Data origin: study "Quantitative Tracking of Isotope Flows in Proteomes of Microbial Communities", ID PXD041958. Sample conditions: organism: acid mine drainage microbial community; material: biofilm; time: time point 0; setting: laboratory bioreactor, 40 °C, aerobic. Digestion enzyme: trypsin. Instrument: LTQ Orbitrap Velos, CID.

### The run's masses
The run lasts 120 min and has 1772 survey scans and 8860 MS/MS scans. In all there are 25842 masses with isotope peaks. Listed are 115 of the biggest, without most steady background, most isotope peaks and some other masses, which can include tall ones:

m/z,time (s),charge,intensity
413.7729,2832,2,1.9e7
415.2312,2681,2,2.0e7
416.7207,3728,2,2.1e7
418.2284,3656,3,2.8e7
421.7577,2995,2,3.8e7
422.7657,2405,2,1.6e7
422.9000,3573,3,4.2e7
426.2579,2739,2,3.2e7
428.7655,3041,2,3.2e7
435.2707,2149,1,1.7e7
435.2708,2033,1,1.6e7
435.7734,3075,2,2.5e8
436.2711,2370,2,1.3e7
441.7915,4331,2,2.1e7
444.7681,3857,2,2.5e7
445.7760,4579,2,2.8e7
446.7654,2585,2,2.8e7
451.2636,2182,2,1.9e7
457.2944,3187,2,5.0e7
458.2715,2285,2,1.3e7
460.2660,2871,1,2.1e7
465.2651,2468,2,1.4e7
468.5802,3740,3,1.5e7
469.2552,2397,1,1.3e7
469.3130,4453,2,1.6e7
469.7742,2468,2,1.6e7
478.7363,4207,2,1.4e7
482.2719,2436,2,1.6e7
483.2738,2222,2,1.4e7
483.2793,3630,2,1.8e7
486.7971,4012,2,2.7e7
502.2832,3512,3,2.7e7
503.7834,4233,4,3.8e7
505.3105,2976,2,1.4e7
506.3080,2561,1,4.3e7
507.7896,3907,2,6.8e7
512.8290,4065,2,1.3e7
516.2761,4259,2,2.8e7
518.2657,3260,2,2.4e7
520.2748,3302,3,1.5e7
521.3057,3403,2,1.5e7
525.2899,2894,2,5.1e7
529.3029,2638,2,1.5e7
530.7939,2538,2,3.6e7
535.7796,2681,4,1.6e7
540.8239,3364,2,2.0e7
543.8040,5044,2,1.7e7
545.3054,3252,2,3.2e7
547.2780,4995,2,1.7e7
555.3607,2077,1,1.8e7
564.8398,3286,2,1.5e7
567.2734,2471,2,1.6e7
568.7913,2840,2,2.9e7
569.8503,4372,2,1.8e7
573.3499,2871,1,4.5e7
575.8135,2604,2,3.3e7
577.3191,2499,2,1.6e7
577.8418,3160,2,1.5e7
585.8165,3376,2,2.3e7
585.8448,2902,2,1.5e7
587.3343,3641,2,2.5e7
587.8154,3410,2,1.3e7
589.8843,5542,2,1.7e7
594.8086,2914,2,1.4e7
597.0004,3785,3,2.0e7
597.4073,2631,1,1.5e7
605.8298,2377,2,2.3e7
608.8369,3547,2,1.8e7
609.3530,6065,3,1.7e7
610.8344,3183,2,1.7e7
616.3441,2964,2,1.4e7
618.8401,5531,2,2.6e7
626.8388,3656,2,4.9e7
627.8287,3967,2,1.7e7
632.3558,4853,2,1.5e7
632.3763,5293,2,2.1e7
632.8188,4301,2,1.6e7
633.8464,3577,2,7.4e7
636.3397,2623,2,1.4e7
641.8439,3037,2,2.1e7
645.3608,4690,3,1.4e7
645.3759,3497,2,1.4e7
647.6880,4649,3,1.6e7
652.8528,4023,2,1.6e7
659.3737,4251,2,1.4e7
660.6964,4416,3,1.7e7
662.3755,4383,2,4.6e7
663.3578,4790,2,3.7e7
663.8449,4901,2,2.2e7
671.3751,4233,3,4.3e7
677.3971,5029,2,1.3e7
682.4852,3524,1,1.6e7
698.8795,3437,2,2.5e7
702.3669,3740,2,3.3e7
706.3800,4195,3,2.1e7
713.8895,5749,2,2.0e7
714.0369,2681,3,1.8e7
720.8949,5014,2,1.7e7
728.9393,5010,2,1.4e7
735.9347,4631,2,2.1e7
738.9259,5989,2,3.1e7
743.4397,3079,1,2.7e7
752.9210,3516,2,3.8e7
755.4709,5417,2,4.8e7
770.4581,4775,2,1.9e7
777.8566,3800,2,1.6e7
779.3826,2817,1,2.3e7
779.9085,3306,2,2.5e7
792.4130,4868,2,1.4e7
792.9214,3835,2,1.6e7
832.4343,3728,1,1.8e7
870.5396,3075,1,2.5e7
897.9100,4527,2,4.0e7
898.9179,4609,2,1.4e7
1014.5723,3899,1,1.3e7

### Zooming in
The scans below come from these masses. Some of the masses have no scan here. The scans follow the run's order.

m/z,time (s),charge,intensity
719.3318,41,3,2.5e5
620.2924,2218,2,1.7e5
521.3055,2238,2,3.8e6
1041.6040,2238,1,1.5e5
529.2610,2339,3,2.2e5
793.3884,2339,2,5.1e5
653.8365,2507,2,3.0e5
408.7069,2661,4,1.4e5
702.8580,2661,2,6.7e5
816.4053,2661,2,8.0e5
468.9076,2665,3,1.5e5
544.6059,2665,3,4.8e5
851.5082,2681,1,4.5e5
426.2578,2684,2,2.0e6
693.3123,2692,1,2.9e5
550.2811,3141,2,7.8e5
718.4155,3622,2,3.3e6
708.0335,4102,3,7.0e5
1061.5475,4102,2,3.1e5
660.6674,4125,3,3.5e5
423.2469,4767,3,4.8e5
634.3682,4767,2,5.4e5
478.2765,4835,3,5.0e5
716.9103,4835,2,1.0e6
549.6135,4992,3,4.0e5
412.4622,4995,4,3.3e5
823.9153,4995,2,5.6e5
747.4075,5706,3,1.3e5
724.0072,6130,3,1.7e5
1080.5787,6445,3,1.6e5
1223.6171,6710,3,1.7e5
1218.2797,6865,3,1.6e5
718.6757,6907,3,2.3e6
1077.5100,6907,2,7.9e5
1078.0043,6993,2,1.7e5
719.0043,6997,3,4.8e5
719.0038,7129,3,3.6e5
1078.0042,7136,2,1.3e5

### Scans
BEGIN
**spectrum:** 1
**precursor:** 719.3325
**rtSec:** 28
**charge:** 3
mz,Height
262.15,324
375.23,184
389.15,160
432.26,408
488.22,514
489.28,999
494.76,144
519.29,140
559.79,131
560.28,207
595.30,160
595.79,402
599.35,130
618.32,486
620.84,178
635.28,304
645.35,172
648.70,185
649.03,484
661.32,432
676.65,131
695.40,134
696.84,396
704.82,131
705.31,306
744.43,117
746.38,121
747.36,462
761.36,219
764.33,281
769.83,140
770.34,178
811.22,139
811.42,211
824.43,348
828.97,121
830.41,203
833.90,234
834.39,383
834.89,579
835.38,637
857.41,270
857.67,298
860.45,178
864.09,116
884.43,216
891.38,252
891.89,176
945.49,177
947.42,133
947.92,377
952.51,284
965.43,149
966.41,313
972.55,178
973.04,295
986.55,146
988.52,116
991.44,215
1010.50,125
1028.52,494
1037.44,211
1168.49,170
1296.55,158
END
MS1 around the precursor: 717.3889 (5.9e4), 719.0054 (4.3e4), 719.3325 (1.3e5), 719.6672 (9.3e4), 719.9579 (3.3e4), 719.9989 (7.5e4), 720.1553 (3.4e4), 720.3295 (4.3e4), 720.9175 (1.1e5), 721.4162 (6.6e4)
Candidate: GAMEVFQ[Deamidated]AMAMQLEQ[Deamidated]GGLSR
Match probability: 99%
Alternatives: nothing close
Identified fragments: 262.15 [y2], 375.23 [y3], 389.15 [b4], 432.26 [y4], 488.22 [b5], 489.28 [y5], 494.76 [y9++], 560.28 [y10++], 595.79 [y11++], 618.32 [y6], 635.28 [b6], 661.32 [y12++], 676.65 [y18+++], 696.84 [y13++], 747.36 [y7], 761.36 [y14++], 764.33 [b7], 834.89 [y15++], 860.45 [y8], 884.43 [y16++], 966.41 [b9], 1037.44 [b10], 1168.49 [b11], 1296.55 [b12]

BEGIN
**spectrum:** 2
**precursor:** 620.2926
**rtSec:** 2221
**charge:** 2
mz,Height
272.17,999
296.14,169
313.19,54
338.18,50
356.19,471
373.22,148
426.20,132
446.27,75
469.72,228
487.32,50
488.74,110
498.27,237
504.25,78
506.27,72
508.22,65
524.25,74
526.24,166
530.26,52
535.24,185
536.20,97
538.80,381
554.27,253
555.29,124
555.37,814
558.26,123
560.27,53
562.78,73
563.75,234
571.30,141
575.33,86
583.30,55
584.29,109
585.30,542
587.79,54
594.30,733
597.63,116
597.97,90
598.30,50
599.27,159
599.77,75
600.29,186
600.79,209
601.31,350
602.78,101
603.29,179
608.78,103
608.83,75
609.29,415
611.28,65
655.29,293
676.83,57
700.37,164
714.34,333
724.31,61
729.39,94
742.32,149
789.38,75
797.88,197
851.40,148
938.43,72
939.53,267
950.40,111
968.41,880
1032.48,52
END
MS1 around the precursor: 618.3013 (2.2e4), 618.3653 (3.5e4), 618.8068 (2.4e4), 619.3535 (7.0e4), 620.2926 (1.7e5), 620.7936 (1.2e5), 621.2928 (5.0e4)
Candidate: IGMSHQ[Deamidated]SPEPR
Match probability: 99%
Alternatives: nothing close
Identified fragments: 272.17 [y2], 426.20 [y7++], 469.72 [y8++], 498.27 [y4], 526.24 [b5], 535.24 [y9++], 563.75 [y10++], 585.30 [y5], 611.28 [p-H2O++], 655.29 [b6], 714.34 [y6], 724.31 [b7-H2O], 742.32 [b7], 851.40 [y7], 938.43 [y8], 950.40 [b9-H2O], 968.41 [b9]

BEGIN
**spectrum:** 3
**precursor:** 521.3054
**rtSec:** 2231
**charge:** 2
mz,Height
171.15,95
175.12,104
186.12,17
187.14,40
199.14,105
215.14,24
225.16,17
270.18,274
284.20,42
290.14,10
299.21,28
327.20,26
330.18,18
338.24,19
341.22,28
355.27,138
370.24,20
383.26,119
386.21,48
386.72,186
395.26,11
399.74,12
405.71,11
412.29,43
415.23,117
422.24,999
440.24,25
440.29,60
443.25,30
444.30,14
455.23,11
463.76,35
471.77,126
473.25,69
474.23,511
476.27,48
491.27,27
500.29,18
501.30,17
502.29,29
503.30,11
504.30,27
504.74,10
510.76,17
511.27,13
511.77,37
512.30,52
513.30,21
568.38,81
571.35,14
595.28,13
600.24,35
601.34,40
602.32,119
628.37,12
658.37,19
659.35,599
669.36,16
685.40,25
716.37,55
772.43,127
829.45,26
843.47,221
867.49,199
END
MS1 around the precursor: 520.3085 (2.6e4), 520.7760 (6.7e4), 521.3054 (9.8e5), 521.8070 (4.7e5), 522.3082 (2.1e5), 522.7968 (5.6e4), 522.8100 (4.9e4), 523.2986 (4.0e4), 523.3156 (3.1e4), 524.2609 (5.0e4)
Candidate: VVALGKPSDR
Match probability: 99%
Alternatives: nothing close
Identified fragments: 171.15 [a2], 175.12 [y1], 186.12 [internal-GK], 199.14 [b2], 270.18 [b3], 284.20 [internal-VAL], 290.14 [y2], 299.21 [internal-LGK], 330.18 [y6++], 341.22 [internal-VALG], 355.27 [a4], 370.24 [internal-ALGK], 383.26 [b4], 386.72 [y7++], 422.24 [y8++], 471.77 [y9++], 474.23 [y4], 512.30 [p-H2O++], 568.38 [b6], 602.32 [y5], 659.35 [y6], 772.43 [y7], 843.47 [y8], 867.49 [b9]

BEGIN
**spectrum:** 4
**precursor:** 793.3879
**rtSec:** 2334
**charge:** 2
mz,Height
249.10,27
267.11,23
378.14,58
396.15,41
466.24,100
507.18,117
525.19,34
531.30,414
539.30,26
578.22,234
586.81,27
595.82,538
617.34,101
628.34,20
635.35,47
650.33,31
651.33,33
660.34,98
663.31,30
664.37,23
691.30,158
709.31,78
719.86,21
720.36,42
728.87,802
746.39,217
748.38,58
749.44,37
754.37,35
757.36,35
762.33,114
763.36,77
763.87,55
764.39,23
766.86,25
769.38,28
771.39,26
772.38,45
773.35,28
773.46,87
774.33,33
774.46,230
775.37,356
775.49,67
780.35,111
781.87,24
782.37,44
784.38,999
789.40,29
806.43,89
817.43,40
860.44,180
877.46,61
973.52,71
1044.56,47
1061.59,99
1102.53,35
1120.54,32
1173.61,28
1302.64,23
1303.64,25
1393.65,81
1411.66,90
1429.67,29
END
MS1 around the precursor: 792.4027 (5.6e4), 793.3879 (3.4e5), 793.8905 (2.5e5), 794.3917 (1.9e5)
Candidate: Q[Deamidated]HEEALAPSRGYAR
Match probability: 99%
Alternatives: nothing close
Identified fragments: 249.10 [b2-H2O], 267.11 [b2], 378.14 [b3-H2O], 396.15 [b3], 466.24 [y4], 507.18 [b4-H2O], 525.19 [b4], 531.30 [y10++], 578.22 [b5-H2O], 586.81 [y11-H2O++], 595.82 [y11++], 651.33 [y12-H2O++], 660.34 [y12++], 691.30 [b6-H2O], 709.31 [b6], 719.86 [y13-H2O++], 728.87 [y13++], 780.35 [b7], 784.38 [p-H2O++], 789.40 [y7-NH3], 806.43 [y7], 860.44 [y8-NH3], 877.46 [y8], 973.52 [y9-NH3], 1044.56 [y10-NH3], 1061.59 [y10], 1102.53 [b10-H2O], 1120.54 [b10], 1173.61 [y11-NH3], 1302.64 [y12-NH3], 1303.64 [y12-NH3 isotope], 1393.65 [b13-H2O], 1411.66 [b13]

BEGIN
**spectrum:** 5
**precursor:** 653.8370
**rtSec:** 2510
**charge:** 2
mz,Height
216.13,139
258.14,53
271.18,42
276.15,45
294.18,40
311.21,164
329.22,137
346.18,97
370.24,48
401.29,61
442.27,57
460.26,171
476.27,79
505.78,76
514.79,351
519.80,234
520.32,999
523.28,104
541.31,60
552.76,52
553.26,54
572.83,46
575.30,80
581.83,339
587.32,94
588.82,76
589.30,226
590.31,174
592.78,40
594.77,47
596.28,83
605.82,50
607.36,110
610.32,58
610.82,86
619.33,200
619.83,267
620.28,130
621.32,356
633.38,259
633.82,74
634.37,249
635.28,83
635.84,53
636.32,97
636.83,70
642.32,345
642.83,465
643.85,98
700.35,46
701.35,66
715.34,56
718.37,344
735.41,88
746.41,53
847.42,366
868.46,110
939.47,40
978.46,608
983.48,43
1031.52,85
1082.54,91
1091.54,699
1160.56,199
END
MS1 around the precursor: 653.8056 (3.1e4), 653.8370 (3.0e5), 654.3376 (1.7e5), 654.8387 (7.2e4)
Candidate: SKLMEQNSLEK
Match probability: 99%
Alternatives: nothing close
Identified fragments: 216.13 [b2], 258.14 [y2-H2O], 276.15 [y2], 311.21 [b3-H2O], 329.22 [b3], 460.26 [b4], 476.27 [y4], 589.30 [b5], 590.31 [y5], 610.32 [y10++], 701.35 [y6-NH3], 718.37 [y6], 847.42 [y7], 978.46 [y8], 1031.52 [b9], 1091.54 [y9], 1160.56 [b10]

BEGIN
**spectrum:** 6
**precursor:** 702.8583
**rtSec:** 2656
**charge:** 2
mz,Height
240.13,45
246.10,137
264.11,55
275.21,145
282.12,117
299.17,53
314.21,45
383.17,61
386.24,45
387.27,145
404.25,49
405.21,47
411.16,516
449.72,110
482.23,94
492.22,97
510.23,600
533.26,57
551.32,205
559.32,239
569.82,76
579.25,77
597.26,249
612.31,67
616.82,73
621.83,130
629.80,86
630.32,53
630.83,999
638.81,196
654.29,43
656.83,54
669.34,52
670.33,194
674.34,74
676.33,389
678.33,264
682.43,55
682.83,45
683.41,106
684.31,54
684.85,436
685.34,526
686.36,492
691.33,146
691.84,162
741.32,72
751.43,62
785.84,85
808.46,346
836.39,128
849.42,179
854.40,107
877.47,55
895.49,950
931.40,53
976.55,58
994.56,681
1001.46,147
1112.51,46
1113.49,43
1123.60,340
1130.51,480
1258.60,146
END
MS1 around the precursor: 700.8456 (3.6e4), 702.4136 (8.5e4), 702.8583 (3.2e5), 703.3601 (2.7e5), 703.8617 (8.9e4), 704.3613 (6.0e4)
Candidate: GSHQ[Deamidated]VSGSIFQ[Deamidated]KK
Match probability: 99%
Alternatives: nothing close
Identified fragments: 264.11 [b3-H2O], 275.21 [y2], 282.12 [b3], 383.17 [a4], 386.24 [y3-H2O], 404.25 [y3], 405.21 [internal-FQ[Deamidated]K], 411.16 [b4], 482.23 [a5], 492.22 [b5-H2O], 510.23 [b5], 551.32 [y4], 579.25 [b6-H2O], 597.26 [b6], 621.83 [y11-H2O++], 629.80 [b12++], 630.83 [y11++], 654.29 [b7], 674.34 [y12++], 741.32 [b8], 751.43 [y6], 808.46 [y7], 836.39 [b9-H2O], 854.40 [b9], 877.47 [y8-H2O], 895.49 [y8], 976.55 [y9-H2O], 994.56 [y9], 1001.46 [b10], 1112.51 [b11-H2O], 1113.49 [b11-NH3], 1123.60 [y10], 1130.51 [b11], 1258.60 [b12]

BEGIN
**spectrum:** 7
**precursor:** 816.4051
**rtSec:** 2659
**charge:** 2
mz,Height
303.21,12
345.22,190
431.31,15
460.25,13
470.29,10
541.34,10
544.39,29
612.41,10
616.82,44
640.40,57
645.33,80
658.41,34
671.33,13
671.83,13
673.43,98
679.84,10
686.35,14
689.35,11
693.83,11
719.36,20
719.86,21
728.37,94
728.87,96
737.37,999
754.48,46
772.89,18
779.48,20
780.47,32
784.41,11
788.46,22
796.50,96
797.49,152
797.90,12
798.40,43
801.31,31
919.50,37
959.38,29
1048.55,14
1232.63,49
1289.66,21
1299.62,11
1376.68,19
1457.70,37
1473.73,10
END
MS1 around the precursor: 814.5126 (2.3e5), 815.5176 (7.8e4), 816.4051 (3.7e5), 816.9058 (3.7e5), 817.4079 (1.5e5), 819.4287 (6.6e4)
Candidate: SAPSGPSEMDELKKR
Match probability: 99%
Alternatives: nothing close
Identified fragments: 303.21 [y2], 431.31 [y3], 460.25 [y7++], 544.39 [y4], 616.82 [y10++], 645.33 [y11++], 673.43 [y5], 679.84 [y12-H2O++], 728.37 [y13-H2O++], 728.87 [y13-NH3++], 737.37 [y13++], 772.89 [y14++], 788.46 [y6], 919.50 [y7], 959.38 [b10], 1048.55 [y8], 1232.63 [y10], 1289.66 [y11], 1376.68 [y12], 1457.70 [b14], 1473.73 [y13]

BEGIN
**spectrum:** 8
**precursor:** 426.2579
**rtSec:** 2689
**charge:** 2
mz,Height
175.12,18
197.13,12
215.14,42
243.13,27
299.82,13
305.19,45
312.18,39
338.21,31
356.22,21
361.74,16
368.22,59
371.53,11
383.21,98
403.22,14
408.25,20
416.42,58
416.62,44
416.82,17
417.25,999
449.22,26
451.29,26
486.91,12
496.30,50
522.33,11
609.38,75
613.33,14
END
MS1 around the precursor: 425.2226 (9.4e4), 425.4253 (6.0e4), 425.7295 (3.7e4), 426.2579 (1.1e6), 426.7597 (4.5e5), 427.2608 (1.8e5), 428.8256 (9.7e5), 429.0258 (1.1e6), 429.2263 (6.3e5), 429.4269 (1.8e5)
Candidate: EILLAHR
Match probability: 99%
Alternatives: nothing close
Identified fragments: 175.12 [y1], 215.14 [a2], 243.13 [b2], 305.19 [y5++], 312.18 [y2], 338.21 [b3-H2O], 356.22 [b3], 361.74 [y6++], 383.21 [y3], 417.25 [p-H2O++], 451.29 [b4-H2O], 496.30 [y4], 522.33 [b5-H2O], 609.38 [y5]

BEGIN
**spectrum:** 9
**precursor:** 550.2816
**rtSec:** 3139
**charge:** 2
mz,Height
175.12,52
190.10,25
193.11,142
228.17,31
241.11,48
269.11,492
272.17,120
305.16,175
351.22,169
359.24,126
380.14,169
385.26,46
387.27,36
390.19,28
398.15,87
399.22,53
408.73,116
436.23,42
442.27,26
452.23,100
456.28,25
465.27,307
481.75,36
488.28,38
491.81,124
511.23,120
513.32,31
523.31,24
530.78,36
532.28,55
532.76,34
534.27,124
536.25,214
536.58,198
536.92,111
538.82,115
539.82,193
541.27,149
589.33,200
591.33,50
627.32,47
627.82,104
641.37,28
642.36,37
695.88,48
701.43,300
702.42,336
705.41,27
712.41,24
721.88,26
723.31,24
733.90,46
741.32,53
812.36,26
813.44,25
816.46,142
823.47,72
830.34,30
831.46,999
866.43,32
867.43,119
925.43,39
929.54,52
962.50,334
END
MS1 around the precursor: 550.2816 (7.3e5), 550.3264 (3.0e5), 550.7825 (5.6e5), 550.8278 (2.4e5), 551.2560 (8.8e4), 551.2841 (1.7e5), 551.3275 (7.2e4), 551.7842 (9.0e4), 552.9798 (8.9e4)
Candidate: HMEITEAIR
Match probability: 99%
Alternatives: nothing close
Identified fragments: 175.12 [y1], 241.11 [a2], 269.11 [b2], 359.24 [y3], 380.14 [b3-H2O], 398.15 [b3], 481.75 [y8++], 488.28 [y4], 511.23 [b4], 541.27 [p-H2O++], 589.33 [y5], 702.42 [y6], 723.31 [b6-H2O], 741.32 [b6], 812.36 [b7], 813.44 [y7-H2O], 831.46 [y7], 962.50 [y8]

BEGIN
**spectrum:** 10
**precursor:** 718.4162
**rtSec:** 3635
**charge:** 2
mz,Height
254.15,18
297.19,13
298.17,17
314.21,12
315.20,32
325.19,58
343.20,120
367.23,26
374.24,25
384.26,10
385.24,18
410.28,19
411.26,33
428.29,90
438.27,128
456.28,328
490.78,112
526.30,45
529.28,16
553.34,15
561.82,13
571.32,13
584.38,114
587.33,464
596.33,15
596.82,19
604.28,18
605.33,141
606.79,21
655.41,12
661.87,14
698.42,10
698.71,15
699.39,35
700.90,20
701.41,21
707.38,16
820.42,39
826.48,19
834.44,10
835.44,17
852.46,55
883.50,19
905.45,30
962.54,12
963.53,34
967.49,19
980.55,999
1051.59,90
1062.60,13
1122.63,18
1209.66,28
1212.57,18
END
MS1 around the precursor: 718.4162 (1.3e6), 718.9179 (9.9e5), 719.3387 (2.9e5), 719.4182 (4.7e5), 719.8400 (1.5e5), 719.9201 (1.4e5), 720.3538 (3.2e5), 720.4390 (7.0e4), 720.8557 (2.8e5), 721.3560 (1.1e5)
Candidate: ILSAAPGNGAPIGGLK
Match probability: 99%
Alternatives: nothing close
Identified fragments: 314.21 [b3], 325.19 [internal-PIGG], 343.20 [internal-LSAA], 367.23 [b4-H2O], 374.24 [y4], 385.24 [b4], 428.29 [a5], 438.27 [b5-H2O], 456.28 [b5], 490.78 [y11++], 526.30 [y12++], 553.34 [b6], 561.82 [y13++], 584.38 [y6], 596.33 [y14-H2O++], 596.82 [y14-NH3++], 605.33 [y14++], 655.41 [y7], 661.87 [y15++], 707.38 [b8-NH3], 826.48 [y9], 834.44 [b10-H2O], 852.46 [b10], 883.50 [y10], 963.53 [y11-NH3], 980.55 [y11], 1051.59 [y12], 1062.60 [b12], 1122.63 [y13], 1209.66 [y14]

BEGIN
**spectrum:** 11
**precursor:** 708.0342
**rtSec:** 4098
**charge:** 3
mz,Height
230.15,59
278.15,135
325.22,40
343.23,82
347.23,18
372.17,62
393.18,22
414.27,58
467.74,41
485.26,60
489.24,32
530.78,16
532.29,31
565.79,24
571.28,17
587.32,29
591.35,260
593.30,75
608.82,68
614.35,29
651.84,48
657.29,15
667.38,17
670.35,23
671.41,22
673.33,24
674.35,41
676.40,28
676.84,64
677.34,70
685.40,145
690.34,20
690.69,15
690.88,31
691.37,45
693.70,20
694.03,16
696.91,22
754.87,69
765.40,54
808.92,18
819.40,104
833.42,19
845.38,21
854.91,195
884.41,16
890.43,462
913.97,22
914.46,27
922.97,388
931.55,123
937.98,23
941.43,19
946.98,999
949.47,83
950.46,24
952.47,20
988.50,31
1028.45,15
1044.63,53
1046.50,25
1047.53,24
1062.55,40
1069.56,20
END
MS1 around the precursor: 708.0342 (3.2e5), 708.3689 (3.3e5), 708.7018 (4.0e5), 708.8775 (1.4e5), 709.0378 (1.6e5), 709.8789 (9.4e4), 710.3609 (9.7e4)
Candidate: TKLAAQ[Deamidated]CTGGKLENISLDMK
Match probability: 99%
Alternatives: nothing close
Identified fragments: 230.15 [b2], 278.15 [y2], 325.22 [b3-H2O], 343.23 [b3], 393.18 [y3], 414.27 [b4], 489.24 [y4-NH3], 587.32 [b12++], 593.30 [y5], 614.35 [b6], 651.84 [b13++], 674.35 [y19+++], 754.87 [y14++], 765.40 [b15++], 808.92 [b16++], 819.40 [y15++], 854.91 [y16++], 890.43 [y17++], 913.97 [b18-H2O++], 922.97 [b18++], 937.98 [y18-H2O++], 946.98 [y18++], 949.47 [y8], 988.50 [b19++], 1062.55 [y9]

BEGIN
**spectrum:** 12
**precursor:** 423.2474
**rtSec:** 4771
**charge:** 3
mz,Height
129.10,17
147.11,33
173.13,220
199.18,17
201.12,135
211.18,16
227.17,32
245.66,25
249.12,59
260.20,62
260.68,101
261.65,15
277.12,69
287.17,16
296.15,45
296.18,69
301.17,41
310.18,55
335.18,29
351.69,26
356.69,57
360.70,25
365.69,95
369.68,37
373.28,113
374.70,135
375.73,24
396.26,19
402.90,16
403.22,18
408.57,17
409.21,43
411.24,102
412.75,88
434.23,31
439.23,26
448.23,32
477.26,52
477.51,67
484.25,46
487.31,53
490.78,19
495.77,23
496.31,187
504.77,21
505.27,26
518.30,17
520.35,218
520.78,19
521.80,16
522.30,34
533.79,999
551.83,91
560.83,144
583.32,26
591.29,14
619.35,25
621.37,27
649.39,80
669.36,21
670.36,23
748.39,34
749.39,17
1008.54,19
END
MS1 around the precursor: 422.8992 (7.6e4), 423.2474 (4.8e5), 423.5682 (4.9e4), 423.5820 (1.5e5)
Candidate: FEKLTEFLIK
Match probability: 99%
Alternatives: nothing close
Identified fragments: 129.10 [y1-H2O], 147.11 [y1], 199.18 [internal-LI-CO], 227.17 [internal-LI], 249.12 [a2], 260.20 [y2], 260.68 [y4++], 277.12 [b2], 301.17 [b5-H2O++], 310.18 [b5++], 365.69 [b6-H2O++], 373.28 [y3], 374.70 [b6++], 375.73 [y6++], 439.23 [b7-H2O++], 448.23 [b7++], 487.31 [y8-H2O++], 495.77 [b8-H2O++], 496.31 [y8++], 504.77 [b8++], 518.30 [b4], 520.35 [y4], 551.83 [y9-H2O++], 560.83 [y9++], 619.35 [b5], 649.39 [y5], 748.39 [b6], 1008.54 [b8]

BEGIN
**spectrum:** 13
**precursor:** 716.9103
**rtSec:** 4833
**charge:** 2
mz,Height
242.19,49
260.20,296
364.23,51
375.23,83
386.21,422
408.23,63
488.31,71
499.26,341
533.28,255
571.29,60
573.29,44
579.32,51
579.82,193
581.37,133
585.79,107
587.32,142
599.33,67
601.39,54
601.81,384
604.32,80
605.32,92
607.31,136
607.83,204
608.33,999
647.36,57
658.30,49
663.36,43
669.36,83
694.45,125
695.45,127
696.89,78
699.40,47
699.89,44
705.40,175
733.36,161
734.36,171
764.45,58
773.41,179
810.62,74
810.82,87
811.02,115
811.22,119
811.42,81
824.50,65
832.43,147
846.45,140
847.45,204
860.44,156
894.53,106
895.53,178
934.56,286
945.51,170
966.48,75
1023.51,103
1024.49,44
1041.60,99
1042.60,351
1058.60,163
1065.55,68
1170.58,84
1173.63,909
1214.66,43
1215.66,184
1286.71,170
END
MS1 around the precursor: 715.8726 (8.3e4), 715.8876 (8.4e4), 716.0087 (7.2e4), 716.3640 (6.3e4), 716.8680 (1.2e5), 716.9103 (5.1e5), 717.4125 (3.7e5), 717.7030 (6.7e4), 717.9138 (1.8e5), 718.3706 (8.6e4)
Candidate: IRNDGLYLLDLK
Match probability: 99%
Alternatives: nothing close
Identified fragments: 242.19 [y2-H2O], 260.20 [y2], 375.23 [y3], 488.31 [y4], 499.26 [b4], 587.32 [b10++], 601.39 [y5], 669.36 [b6], 764.45 [y6], 832.43 [b7], 934.56 [y8], 945.51 [b8], 1058.60 [b9], 1173.63 [b10], 1286.71 [b11]

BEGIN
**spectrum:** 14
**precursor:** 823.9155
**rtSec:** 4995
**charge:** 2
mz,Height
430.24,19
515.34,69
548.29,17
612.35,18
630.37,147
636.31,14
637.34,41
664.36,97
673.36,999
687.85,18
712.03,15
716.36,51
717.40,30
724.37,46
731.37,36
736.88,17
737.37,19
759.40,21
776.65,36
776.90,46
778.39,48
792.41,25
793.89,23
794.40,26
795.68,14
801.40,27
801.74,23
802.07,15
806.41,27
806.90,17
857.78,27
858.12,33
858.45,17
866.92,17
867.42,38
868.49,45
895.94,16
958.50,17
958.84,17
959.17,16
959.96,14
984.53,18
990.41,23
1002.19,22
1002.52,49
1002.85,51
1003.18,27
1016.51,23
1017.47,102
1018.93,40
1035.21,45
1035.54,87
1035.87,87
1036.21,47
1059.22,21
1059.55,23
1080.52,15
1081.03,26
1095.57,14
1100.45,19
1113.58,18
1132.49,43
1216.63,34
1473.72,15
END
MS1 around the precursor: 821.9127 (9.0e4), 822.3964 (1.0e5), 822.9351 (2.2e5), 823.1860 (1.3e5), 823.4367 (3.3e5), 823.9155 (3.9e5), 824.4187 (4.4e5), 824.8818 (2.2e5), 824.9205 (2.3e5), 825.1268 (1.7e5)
Candidate: WDPVKEFDDLARR
Match probability: 80%
Alternatives: nothing close
Identified fragments: 515.34 [y4], 612.35 [y5-H2O], 630.37 [y5], 664.36 [y11-H2O++], 673.36 [y11++], 716.36 [internal-PVKEFD], 1017.47 [b8], 1132.49 [b9]

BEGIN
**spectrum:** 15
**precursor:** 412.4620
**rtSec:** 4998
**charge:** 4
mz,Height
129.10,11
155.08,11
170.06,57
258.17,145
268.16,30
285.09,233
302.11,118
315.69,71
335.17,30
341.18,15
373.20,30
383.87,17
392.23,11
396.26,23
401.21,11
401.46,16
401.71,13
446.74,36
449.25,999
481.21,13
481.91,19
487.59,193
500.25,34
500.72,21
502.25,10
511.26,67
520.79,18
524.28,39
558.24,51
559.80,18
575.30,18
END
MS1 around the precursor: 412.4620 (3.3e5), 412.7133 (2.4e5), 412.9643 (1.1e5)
Candidate: WDPVKEFDDLARR
Match probability: 99%
Alternatives: nothing close
Identified fragments: 258.17 [y4++], 302.11 [b2], 315.69 [y5++], 373.20 [y6++], 383.87 [y9+++], 446.74 [y7++], 449.25 [y11+++], 487.59 [y12+++], 500.72 [b8-NH3++], 502.25 [y8-H2O++], 511.26 [y8++], 558.24 [b9-NH3++], 575.30 [y9++]

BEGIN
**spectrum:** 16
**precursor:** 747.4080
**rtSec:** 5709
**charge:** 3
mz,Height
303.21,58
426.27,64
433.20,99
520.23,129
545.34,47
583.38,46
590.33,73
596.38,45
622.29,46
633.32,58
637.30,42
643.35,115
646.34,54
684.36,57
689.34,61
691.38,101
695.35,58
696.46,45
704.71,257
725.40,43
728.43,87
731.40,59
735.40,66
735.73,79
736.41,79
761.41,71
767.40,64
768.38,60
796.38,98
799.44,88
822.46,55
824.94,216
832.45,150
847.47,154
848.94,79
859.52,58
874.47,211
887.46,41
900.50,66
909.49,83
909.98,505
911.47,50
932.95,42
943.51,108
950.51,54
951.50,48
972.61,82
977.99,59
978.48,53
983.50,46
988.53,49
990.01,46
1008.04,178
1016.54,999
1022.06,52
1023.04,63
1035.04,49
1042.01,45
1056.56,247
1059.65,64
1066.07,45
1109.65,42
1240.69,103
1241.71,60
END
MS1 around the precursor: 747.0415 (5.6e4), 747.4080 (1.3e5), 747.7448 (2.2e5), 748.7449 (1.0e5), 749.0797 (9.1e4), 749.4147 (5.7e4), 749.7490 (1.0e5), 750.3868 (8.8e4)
Candidate: KPELEAQLIAESVASQ[Deamidated]LEKR
Match probability: 90%
Alternatives: nothing close
Identified fragments: 303.21 [y2], 545.34 [y4], 646.34 [b12-H2O++], 704.71 [y19+++], 731.40 [b14-H2O++], 761.41 [y6], 822.46 [y15++], 832.45 [y7], 909.49 [b8], 943.51 [y17++], 1008.04 [y18++], 1056.56 [y19++]

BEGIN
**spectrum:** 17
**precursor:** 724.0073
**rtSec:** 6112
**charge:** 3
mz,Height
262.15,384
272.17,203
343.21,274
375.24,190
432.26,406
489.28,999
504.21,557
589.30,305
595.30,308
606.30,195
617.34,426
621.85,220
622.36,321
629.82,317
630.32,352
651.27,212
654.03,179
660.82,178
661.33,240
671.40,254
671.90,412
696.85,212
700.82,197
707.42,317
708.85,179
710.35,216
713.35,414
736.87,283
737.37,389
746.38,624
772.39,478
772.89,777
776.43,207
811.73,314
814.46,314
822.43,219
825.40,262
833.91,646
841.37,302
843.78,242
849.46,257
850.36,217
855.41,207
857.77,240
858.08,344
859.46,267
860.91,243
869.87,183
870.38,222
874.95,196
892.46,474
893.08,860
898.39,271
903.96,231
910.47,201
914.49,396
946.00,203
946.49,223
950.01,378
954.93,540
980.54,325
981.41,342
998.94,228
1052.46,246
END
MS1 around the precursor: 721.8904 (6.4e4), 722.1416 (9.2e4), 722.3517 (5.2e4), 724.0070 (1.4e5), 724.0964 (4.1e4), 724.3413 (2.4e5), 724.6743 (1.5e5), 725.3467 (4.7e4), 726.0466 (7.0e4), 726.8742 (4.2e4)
Relative to scan 1, the neutral mass is about 14.02 Da heavier. The peaks in common include scan 1's y2, y3, y4 and y5.
Candidate: GAM[Oxidation]EVFQAMAMQLEQGGLSR
Match probability: 99%
Alternatives: nothing close
Identified fragments: 262.15 [y2], 375.24 [y3], 432.26 [y4], 489.28 [y5], 504.21 [b5], 595.30 [y11++], 617.34 [y6], 651.27 [b6], 660.82 [y12++], 661.33 [y12++ isotope], 746.38 [y7], 825.40 [y15-NH3++], 833.91 [y15++], 859.46 [y8], 981.41 [b9], 1052.46 [b10]

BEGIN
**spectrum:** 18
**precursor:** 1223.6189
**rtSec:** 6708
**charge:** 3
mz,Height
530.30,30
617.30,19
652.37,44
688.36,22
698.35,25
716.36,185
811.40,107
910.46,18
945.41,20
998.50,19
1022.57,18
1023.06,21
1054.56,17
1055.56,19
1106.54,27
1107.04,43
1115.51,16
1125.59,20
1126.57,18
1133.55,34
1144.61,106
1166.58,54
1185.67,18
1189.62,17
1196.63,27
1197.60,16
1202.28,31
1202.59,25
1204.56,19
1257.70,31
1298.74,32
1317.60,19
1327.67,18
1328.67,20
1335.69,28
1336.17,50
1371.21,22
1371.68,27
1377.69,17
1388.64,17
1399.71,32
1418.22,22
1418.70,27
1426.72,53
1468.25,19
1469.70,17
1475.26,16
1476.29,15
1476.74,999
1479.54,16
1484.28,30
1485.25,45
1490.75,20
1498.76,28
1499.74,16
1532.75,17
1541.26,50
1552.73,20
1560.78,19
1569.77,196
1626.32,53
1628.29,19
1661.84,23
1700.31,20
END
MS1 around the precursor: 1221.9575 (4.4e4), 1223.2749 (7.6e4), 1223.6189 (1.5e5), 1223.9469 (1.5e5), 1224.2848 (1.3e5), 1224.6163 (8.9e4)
Candidate: AVVM[Oxidation]LGEPGGAYEEQVADLITSGGFDKPVAAFISGR with an M+1 precursor
Match probability: 60%
Alternatives: nothing close
Identified fragments: 530.30 [b5], 652.37 [b7-CH4SO], 698.35 [b7-H2O], 716.36 [b7], 998.50 [b11], 1166.58 [y34+++], 1189.62 [y23++], 1335.69 [y25++], 1371.21 [y26++], 1399.71 [y27++], 1468.25 [y29-NH3++], 1476.74 [y29++], 1490.75 [y15-H2O], 1532.75 [y30-NH3++], 1541.26 [y30++], 1560.78 [y31-H2O++], 1569.77 [y31++], 1626.32 [y32++]

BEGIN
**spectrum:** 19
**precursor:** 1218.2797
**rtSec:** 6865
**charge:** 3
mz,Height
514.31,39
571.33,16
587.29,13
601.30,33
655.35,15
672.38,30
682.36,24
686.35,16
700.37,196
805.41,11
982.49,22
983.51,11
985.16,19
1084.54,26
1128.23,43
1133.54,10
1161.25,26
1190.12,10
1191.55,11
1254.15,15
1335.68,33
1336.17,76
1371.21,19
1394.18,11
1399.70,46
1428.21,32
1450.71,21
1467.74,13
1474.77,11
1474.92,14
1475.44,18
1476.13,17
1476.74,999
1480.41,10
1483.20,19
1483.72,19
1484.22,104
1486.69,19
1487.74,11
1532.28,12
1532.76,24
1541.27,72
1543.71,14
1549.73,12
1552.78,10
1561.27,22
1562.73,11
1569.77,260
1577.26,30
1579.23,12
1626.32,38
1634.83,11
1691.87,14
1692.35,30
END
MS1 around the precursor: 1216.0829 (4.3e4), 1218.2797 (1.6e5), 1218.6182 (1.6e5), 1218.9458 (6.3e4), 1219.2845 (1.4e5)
Candidate: AVVMLGEPGGAYEEQVADLITSGGFDKPVAAFISGR with an M+1 precursor
Match probability: 90%
Alternatives: nothing close
Identified fragments: 514.31 [b5], 571.33 [b6], 672.38 [a7], 682.36 [b7-H2O], 700.37 [b7], 805.41 [y16++], 982.49 [b11], 1128.23 [y33+++], 1161.25 [y34+++], 1254.15 [y24++], 1335.68 [y25++], 1336.17 [y25++ isotope], 1371.21 [y26++], 1399.70 [y27++], 1428.21 [y28++], 1467.74 [y29-H2O++], 1476.74 [y29++], 1532.76 [y30-NH3++], 1541.27 [y30++], 1561.27 [y31-NH3++], 1569.77 [y31++], 1626.32 [y32++]

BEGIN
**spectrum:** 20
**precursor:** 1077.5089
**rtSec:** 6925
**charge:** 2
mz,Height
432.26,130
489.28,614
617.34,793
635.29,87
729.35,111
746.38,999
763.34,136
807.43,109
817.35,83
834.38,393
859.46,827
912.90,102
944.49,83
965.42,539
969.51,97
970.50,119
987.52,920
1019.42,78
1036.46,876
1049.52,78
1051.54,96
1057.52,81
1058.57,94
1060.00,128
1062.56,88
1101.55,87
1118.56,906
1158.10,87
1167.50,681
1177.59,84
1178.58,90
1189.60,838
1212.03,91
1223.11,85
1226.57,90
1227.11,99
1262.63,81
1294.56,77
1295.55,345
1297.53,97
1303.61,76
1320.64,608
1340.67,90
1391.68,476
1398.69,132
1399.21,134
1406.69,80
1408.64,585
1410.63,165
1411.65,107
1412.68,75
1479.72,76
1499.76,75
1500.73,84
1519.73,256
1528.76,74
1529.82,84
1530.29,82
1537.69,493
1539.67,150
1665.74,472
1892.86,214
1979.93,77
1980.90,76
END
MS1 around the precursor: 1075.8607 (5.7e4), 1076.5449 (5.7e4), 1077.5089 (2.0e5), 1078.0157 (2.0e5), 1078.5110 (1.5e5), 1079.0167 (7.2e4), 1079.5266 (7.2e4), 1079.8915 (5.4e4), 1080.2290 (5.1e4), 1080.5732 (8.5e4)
Against scan 1, this peptide measures about 1.97 Da lighter. The peaks in common include scan 1's b6, y4 and y5.
Candidate: GAMEVFQAMAMQLEQGGLSR
Match probability: 99%
Alternatives: nothing close
Identified fragments: 432.26 [y4], 489.28 [y5], 617.34 [y6], 635.29 [b6], 729.35 [y7-NH3], 746.38 [y7], 763.34 [b7], 817.35 [b8-NH3], 834.38 [b8], 859.46 [y8], 965.42 [b9], 969.51 [y9-H2O], 970.50 [y9-NH3], 987.52 [y9], 1019.42 [b10-NH3], 1036.46 [b10], 1118.56 [y10], 1167.50 [b11], 1189.60 [y11], 1295.55 [b12], 1303.61 [y12-NH3], 1320.64 [y12], 1391.68 [y13], 1408.64 [b13], 1519.73 [y14], 1537.69 [b14], 1665.74 [b15], 1892.86 [b18]

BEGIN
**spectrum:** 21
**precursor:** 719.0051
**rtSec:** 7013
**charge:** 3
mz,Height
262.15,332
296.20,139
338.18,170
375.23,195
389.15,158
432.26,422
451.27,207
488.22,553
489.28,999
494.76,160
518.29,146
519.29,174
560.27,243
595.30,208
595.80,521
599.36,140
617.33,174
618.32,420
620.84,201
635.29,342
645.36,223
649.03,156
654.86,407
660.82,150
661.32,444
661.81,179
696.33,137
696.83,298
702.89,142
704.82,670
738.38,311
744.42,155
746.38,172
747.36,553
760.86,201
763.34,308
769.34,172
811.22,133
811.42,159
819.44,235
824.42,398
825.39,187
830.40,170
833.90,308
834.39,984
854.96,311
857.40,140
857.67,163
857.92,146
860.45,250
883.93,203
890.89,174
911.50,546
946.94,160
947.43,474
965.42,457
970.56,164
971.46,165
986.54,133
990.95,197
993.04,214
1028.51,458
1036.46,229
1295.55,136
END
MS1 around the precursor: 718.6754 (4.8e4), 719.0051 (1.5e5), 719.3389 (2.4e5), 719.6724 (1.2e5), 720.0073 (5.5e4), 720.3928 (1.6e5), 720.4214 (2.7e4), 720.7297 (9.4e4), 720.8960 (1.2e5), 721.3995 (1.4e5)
Relative to scan 1, the neutral mass is about 0.98 Da lighter. Recurring here: that scan's y6, y7, y8, y9++, y10++, y11++, y12++ and y13++. Moved by the same mass, divided by the ion's charge: that scan's b7 to 763.34, b9 to 965.42, b10 to 1036.46, b12 to 1295.55, y14++ to 760.86.
Candidate: GAMEVFQAMAMQLEQ[Deamidated]GGLSR
Match probability: 99%
Alternatives: nothing close
Identified fragments: 262.15 [y2], 375.23 [y3], 389.15 [b4], 432.26 [y4], 488.22 [b5], 489.28 [y5], 494.76 [y9++], 560.27 [y10++], 595.80 [y11++], 618.32 [y6], 635.29 [b6], 661.32 [y12++], 696.83 [y13++], 747.36 [y7], 760.86 [y14++], 763.34 [b7], 825.39 [y15-H2O++], 834.39 [b8], 860.45 [y8], 883.93 [y16++], 965.42 [b9], 971.46 [y9-NH3], 1036.46 [b10], 1295.55 [b12]

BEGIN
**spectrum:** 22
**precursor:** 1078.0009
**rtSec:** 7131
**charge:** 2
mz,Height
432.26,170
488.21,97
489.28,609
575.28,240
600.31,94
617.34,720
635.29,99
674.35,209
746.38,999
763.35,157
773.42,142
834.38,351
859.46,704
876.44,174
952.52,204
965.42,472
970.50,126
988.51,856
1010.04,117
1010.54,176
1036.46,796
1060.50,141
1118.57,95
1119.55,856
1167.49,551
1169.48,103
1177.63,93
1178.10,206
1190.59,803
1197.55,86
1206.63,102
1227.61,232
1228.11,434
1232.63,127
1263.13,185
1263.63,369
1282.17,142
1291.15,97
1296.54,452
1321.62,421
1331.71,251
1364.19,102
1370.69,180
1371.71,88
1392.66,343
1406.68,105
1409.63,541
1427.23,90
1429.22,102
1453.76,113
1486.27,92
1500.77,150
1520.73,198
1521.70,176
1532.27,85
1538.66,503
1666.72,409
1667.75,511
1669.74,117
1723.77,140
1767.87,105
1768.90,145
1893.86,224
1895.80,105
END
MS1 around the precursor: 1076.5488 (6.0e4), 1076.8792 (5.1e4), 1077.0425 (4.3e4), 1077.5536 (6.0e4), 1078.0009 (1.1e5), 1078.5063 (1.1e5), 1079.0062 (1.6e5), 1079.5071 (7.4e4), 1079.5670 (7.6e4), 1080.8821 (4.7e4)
The same neutral mass as scan 21, in a different charge state, but 2 min later. A modification may sit on another residue here, which would move the fragments between the two sites. The peaks in common include that scan's b5, b6, b7, b8, b9, b10, y4 and y5.
Candidate: GAMEVFQAMAMQ[Deamidated]LEQGGLSR
Match probability: 99%
Alternatives: nothing close
Identified fragments: 432.26 [y4], 488.21 [b5], 489.28 [y5], 600.31 [y6-NH3], 617.34 [y6], 635.29 [b6], 746.38 [y7], 763.35 [b7], 834.38 [b8], 859.46 [y8], 965.42 [b9], 970.50 [y9-H2O], 988.51 [y9], 1036.46 [b10], 1119.55 [y10], 1167.49 [b11], 1190.59 [y11], 1296.54 [b12], 1321.62 [y12], 1392.66 [y13], 1409.63 [b13], 1520.73 [y14], 1538.66 [b14], 1666.72 [b15], 1723.77 [b16], 1893.86 [b18]

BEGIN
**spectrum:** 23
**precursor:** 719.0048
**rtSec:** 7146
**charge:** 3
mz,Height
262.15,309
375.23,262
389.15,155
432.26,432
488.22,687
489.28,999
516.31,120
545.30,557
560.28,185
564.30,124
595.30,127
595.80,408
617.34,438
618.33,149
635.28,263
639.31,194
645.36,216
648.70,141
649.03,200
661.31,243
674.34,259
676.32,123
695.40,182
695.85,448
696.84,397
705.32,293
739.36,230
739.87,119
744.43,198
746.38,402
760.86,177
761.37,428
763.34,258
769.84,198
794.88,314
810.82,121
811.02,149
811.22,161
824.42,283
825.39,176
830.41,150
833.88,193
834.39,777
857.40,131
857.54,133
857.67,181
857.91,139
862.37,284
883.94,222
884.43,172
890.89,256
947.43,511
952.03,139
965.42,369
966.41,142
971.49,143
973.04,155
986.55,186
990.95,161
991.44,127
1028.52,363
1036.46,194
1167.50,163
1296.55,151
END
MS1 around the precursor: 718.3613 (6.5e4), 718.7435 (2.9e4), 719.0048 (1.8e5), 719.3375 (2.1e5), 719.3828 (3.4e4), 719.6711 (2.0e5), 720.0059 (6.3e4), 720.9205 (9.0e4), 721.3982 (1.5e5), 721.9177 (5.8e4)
Same precursor as scan 21, but 2 min later. A modification may sit on another residue here, which would move the fragments between the two sites. The peaks in common include scan 21's y4, y5, y10++, y11++, y12++, y13++, y14++ and y16++.
Candidate: GAMEVFQAMAMQ[Deamidated]LEQGGLSR
Match probability: 90%
Alternatives: nothing close
Identified fragments: 262.15 [y2], 375.23 [y3], 389.15 [b4], 432.26 [y4], 488.22 [b5], 489.28 [y5], 560.28 [y10++], 595.80 [y11++], 617.34 [y6], 635.28 [b6], 661.31 [y12++], 676.32 [y18+++], 696.84 [y13++], 746.38 [y7], 760.86 [y14++], 763.34 [b7], 825.39 [y15-H2O++], 883.94 [y16++], 965.42 [b9], 1036.46 [b10], 1167.50 [b11], 1296.55 [b12]

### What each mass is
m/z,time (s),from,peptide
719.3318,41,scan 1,GAMEVFQ[Deamidated]AMAMQLEQ[Deamidated]GGLSR
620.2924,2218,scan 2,IGMSHQ[Deamidated]SPEPR
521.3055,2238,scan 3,VVALGKPSDR
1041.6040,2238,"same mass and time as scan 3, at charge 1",VVALGKPSDR
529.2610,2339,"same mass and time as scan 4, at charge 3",Q[Deamidated]HEEALAPSRGYAR
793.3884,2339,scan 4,Q[Deamidated]HEEALAPSRGYAR
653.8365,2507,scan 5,SKLMEQNSLEK
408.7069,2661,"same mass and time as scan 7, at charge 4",SAPSGPSEMDELKKR
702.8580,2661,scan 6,GSHQ[Deamidated]VSGSIFQ[Deamidated]KK
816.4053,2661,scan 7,SAPSGPSEMDELKKR
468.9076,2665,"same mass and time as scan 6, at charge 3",GSHQ[Deamidated]VSGSIFQ[Deamidated]KK
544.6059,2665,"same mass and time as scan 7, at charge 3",SAPSGPSEMDELKKR
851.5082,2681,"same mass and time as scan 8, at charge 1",EILLAHR
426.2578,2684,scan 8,EILLAHR
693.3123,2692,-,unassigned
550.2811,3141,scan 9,HMEITEAIR
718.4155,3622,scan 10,ILSAAPGNGAPIGGLK
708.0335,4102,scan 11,TKLAAQ[Deamidated]CTGGKLENISLDMK
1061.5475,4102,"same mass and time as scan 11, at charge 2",TKLAAQ[Deamidated]CTGGKLENISLDMK
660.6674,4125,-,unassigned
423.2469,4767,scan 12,FEKLTEFLIK
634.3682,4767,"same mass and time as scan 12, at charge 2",FEKLTEFLIK
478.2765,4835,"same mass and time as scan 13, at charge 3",IRNDGLYLLDLK
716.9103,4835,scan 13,IRNDGLYLLDLK
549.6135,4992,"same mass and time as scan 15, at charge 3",WDPVKEFDDLARR
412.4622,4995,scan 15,WDPVKEFDDLARR
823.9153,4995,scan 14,WDPVKEFDDLARR (uncertain)
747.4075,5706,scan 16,KPELEAQLIAESVASQ[Deamidated]LEKR
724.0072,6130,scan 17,GAM[Oxidation]EVFQAMAMQLEQGGLSR
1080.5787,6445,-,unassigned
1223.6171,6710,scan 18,AVVM[Oxidation]LGEPGGAYEEQVADLITSGGFDKPVAAFISGR with an M+1 precursor (uncertain)
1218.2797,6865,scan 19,AVVMLGEPGGAYEEQVADLITSGGFDKPVAAFISGR with an M+1 precursor
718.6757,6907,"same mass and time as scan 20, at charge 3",GAMEVFQAMAMQLEQGGLSR
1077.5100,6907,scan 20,GAMEVFQAMAMQLEQGGLSR
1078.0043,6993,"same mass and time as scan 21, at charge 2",GAMEVFQAMAMQLEQ[Deamidated]GGLSR
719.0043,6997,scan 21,GAMEVFQAMAMQLEQ[Deamidated]GGLSR
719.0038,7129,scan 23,GAMEVFQAMAMQ[Deamidated]LEQGGLSR
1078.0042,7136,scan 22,GAMEVFQAMAMQ[Deamidated]LEQGGLSR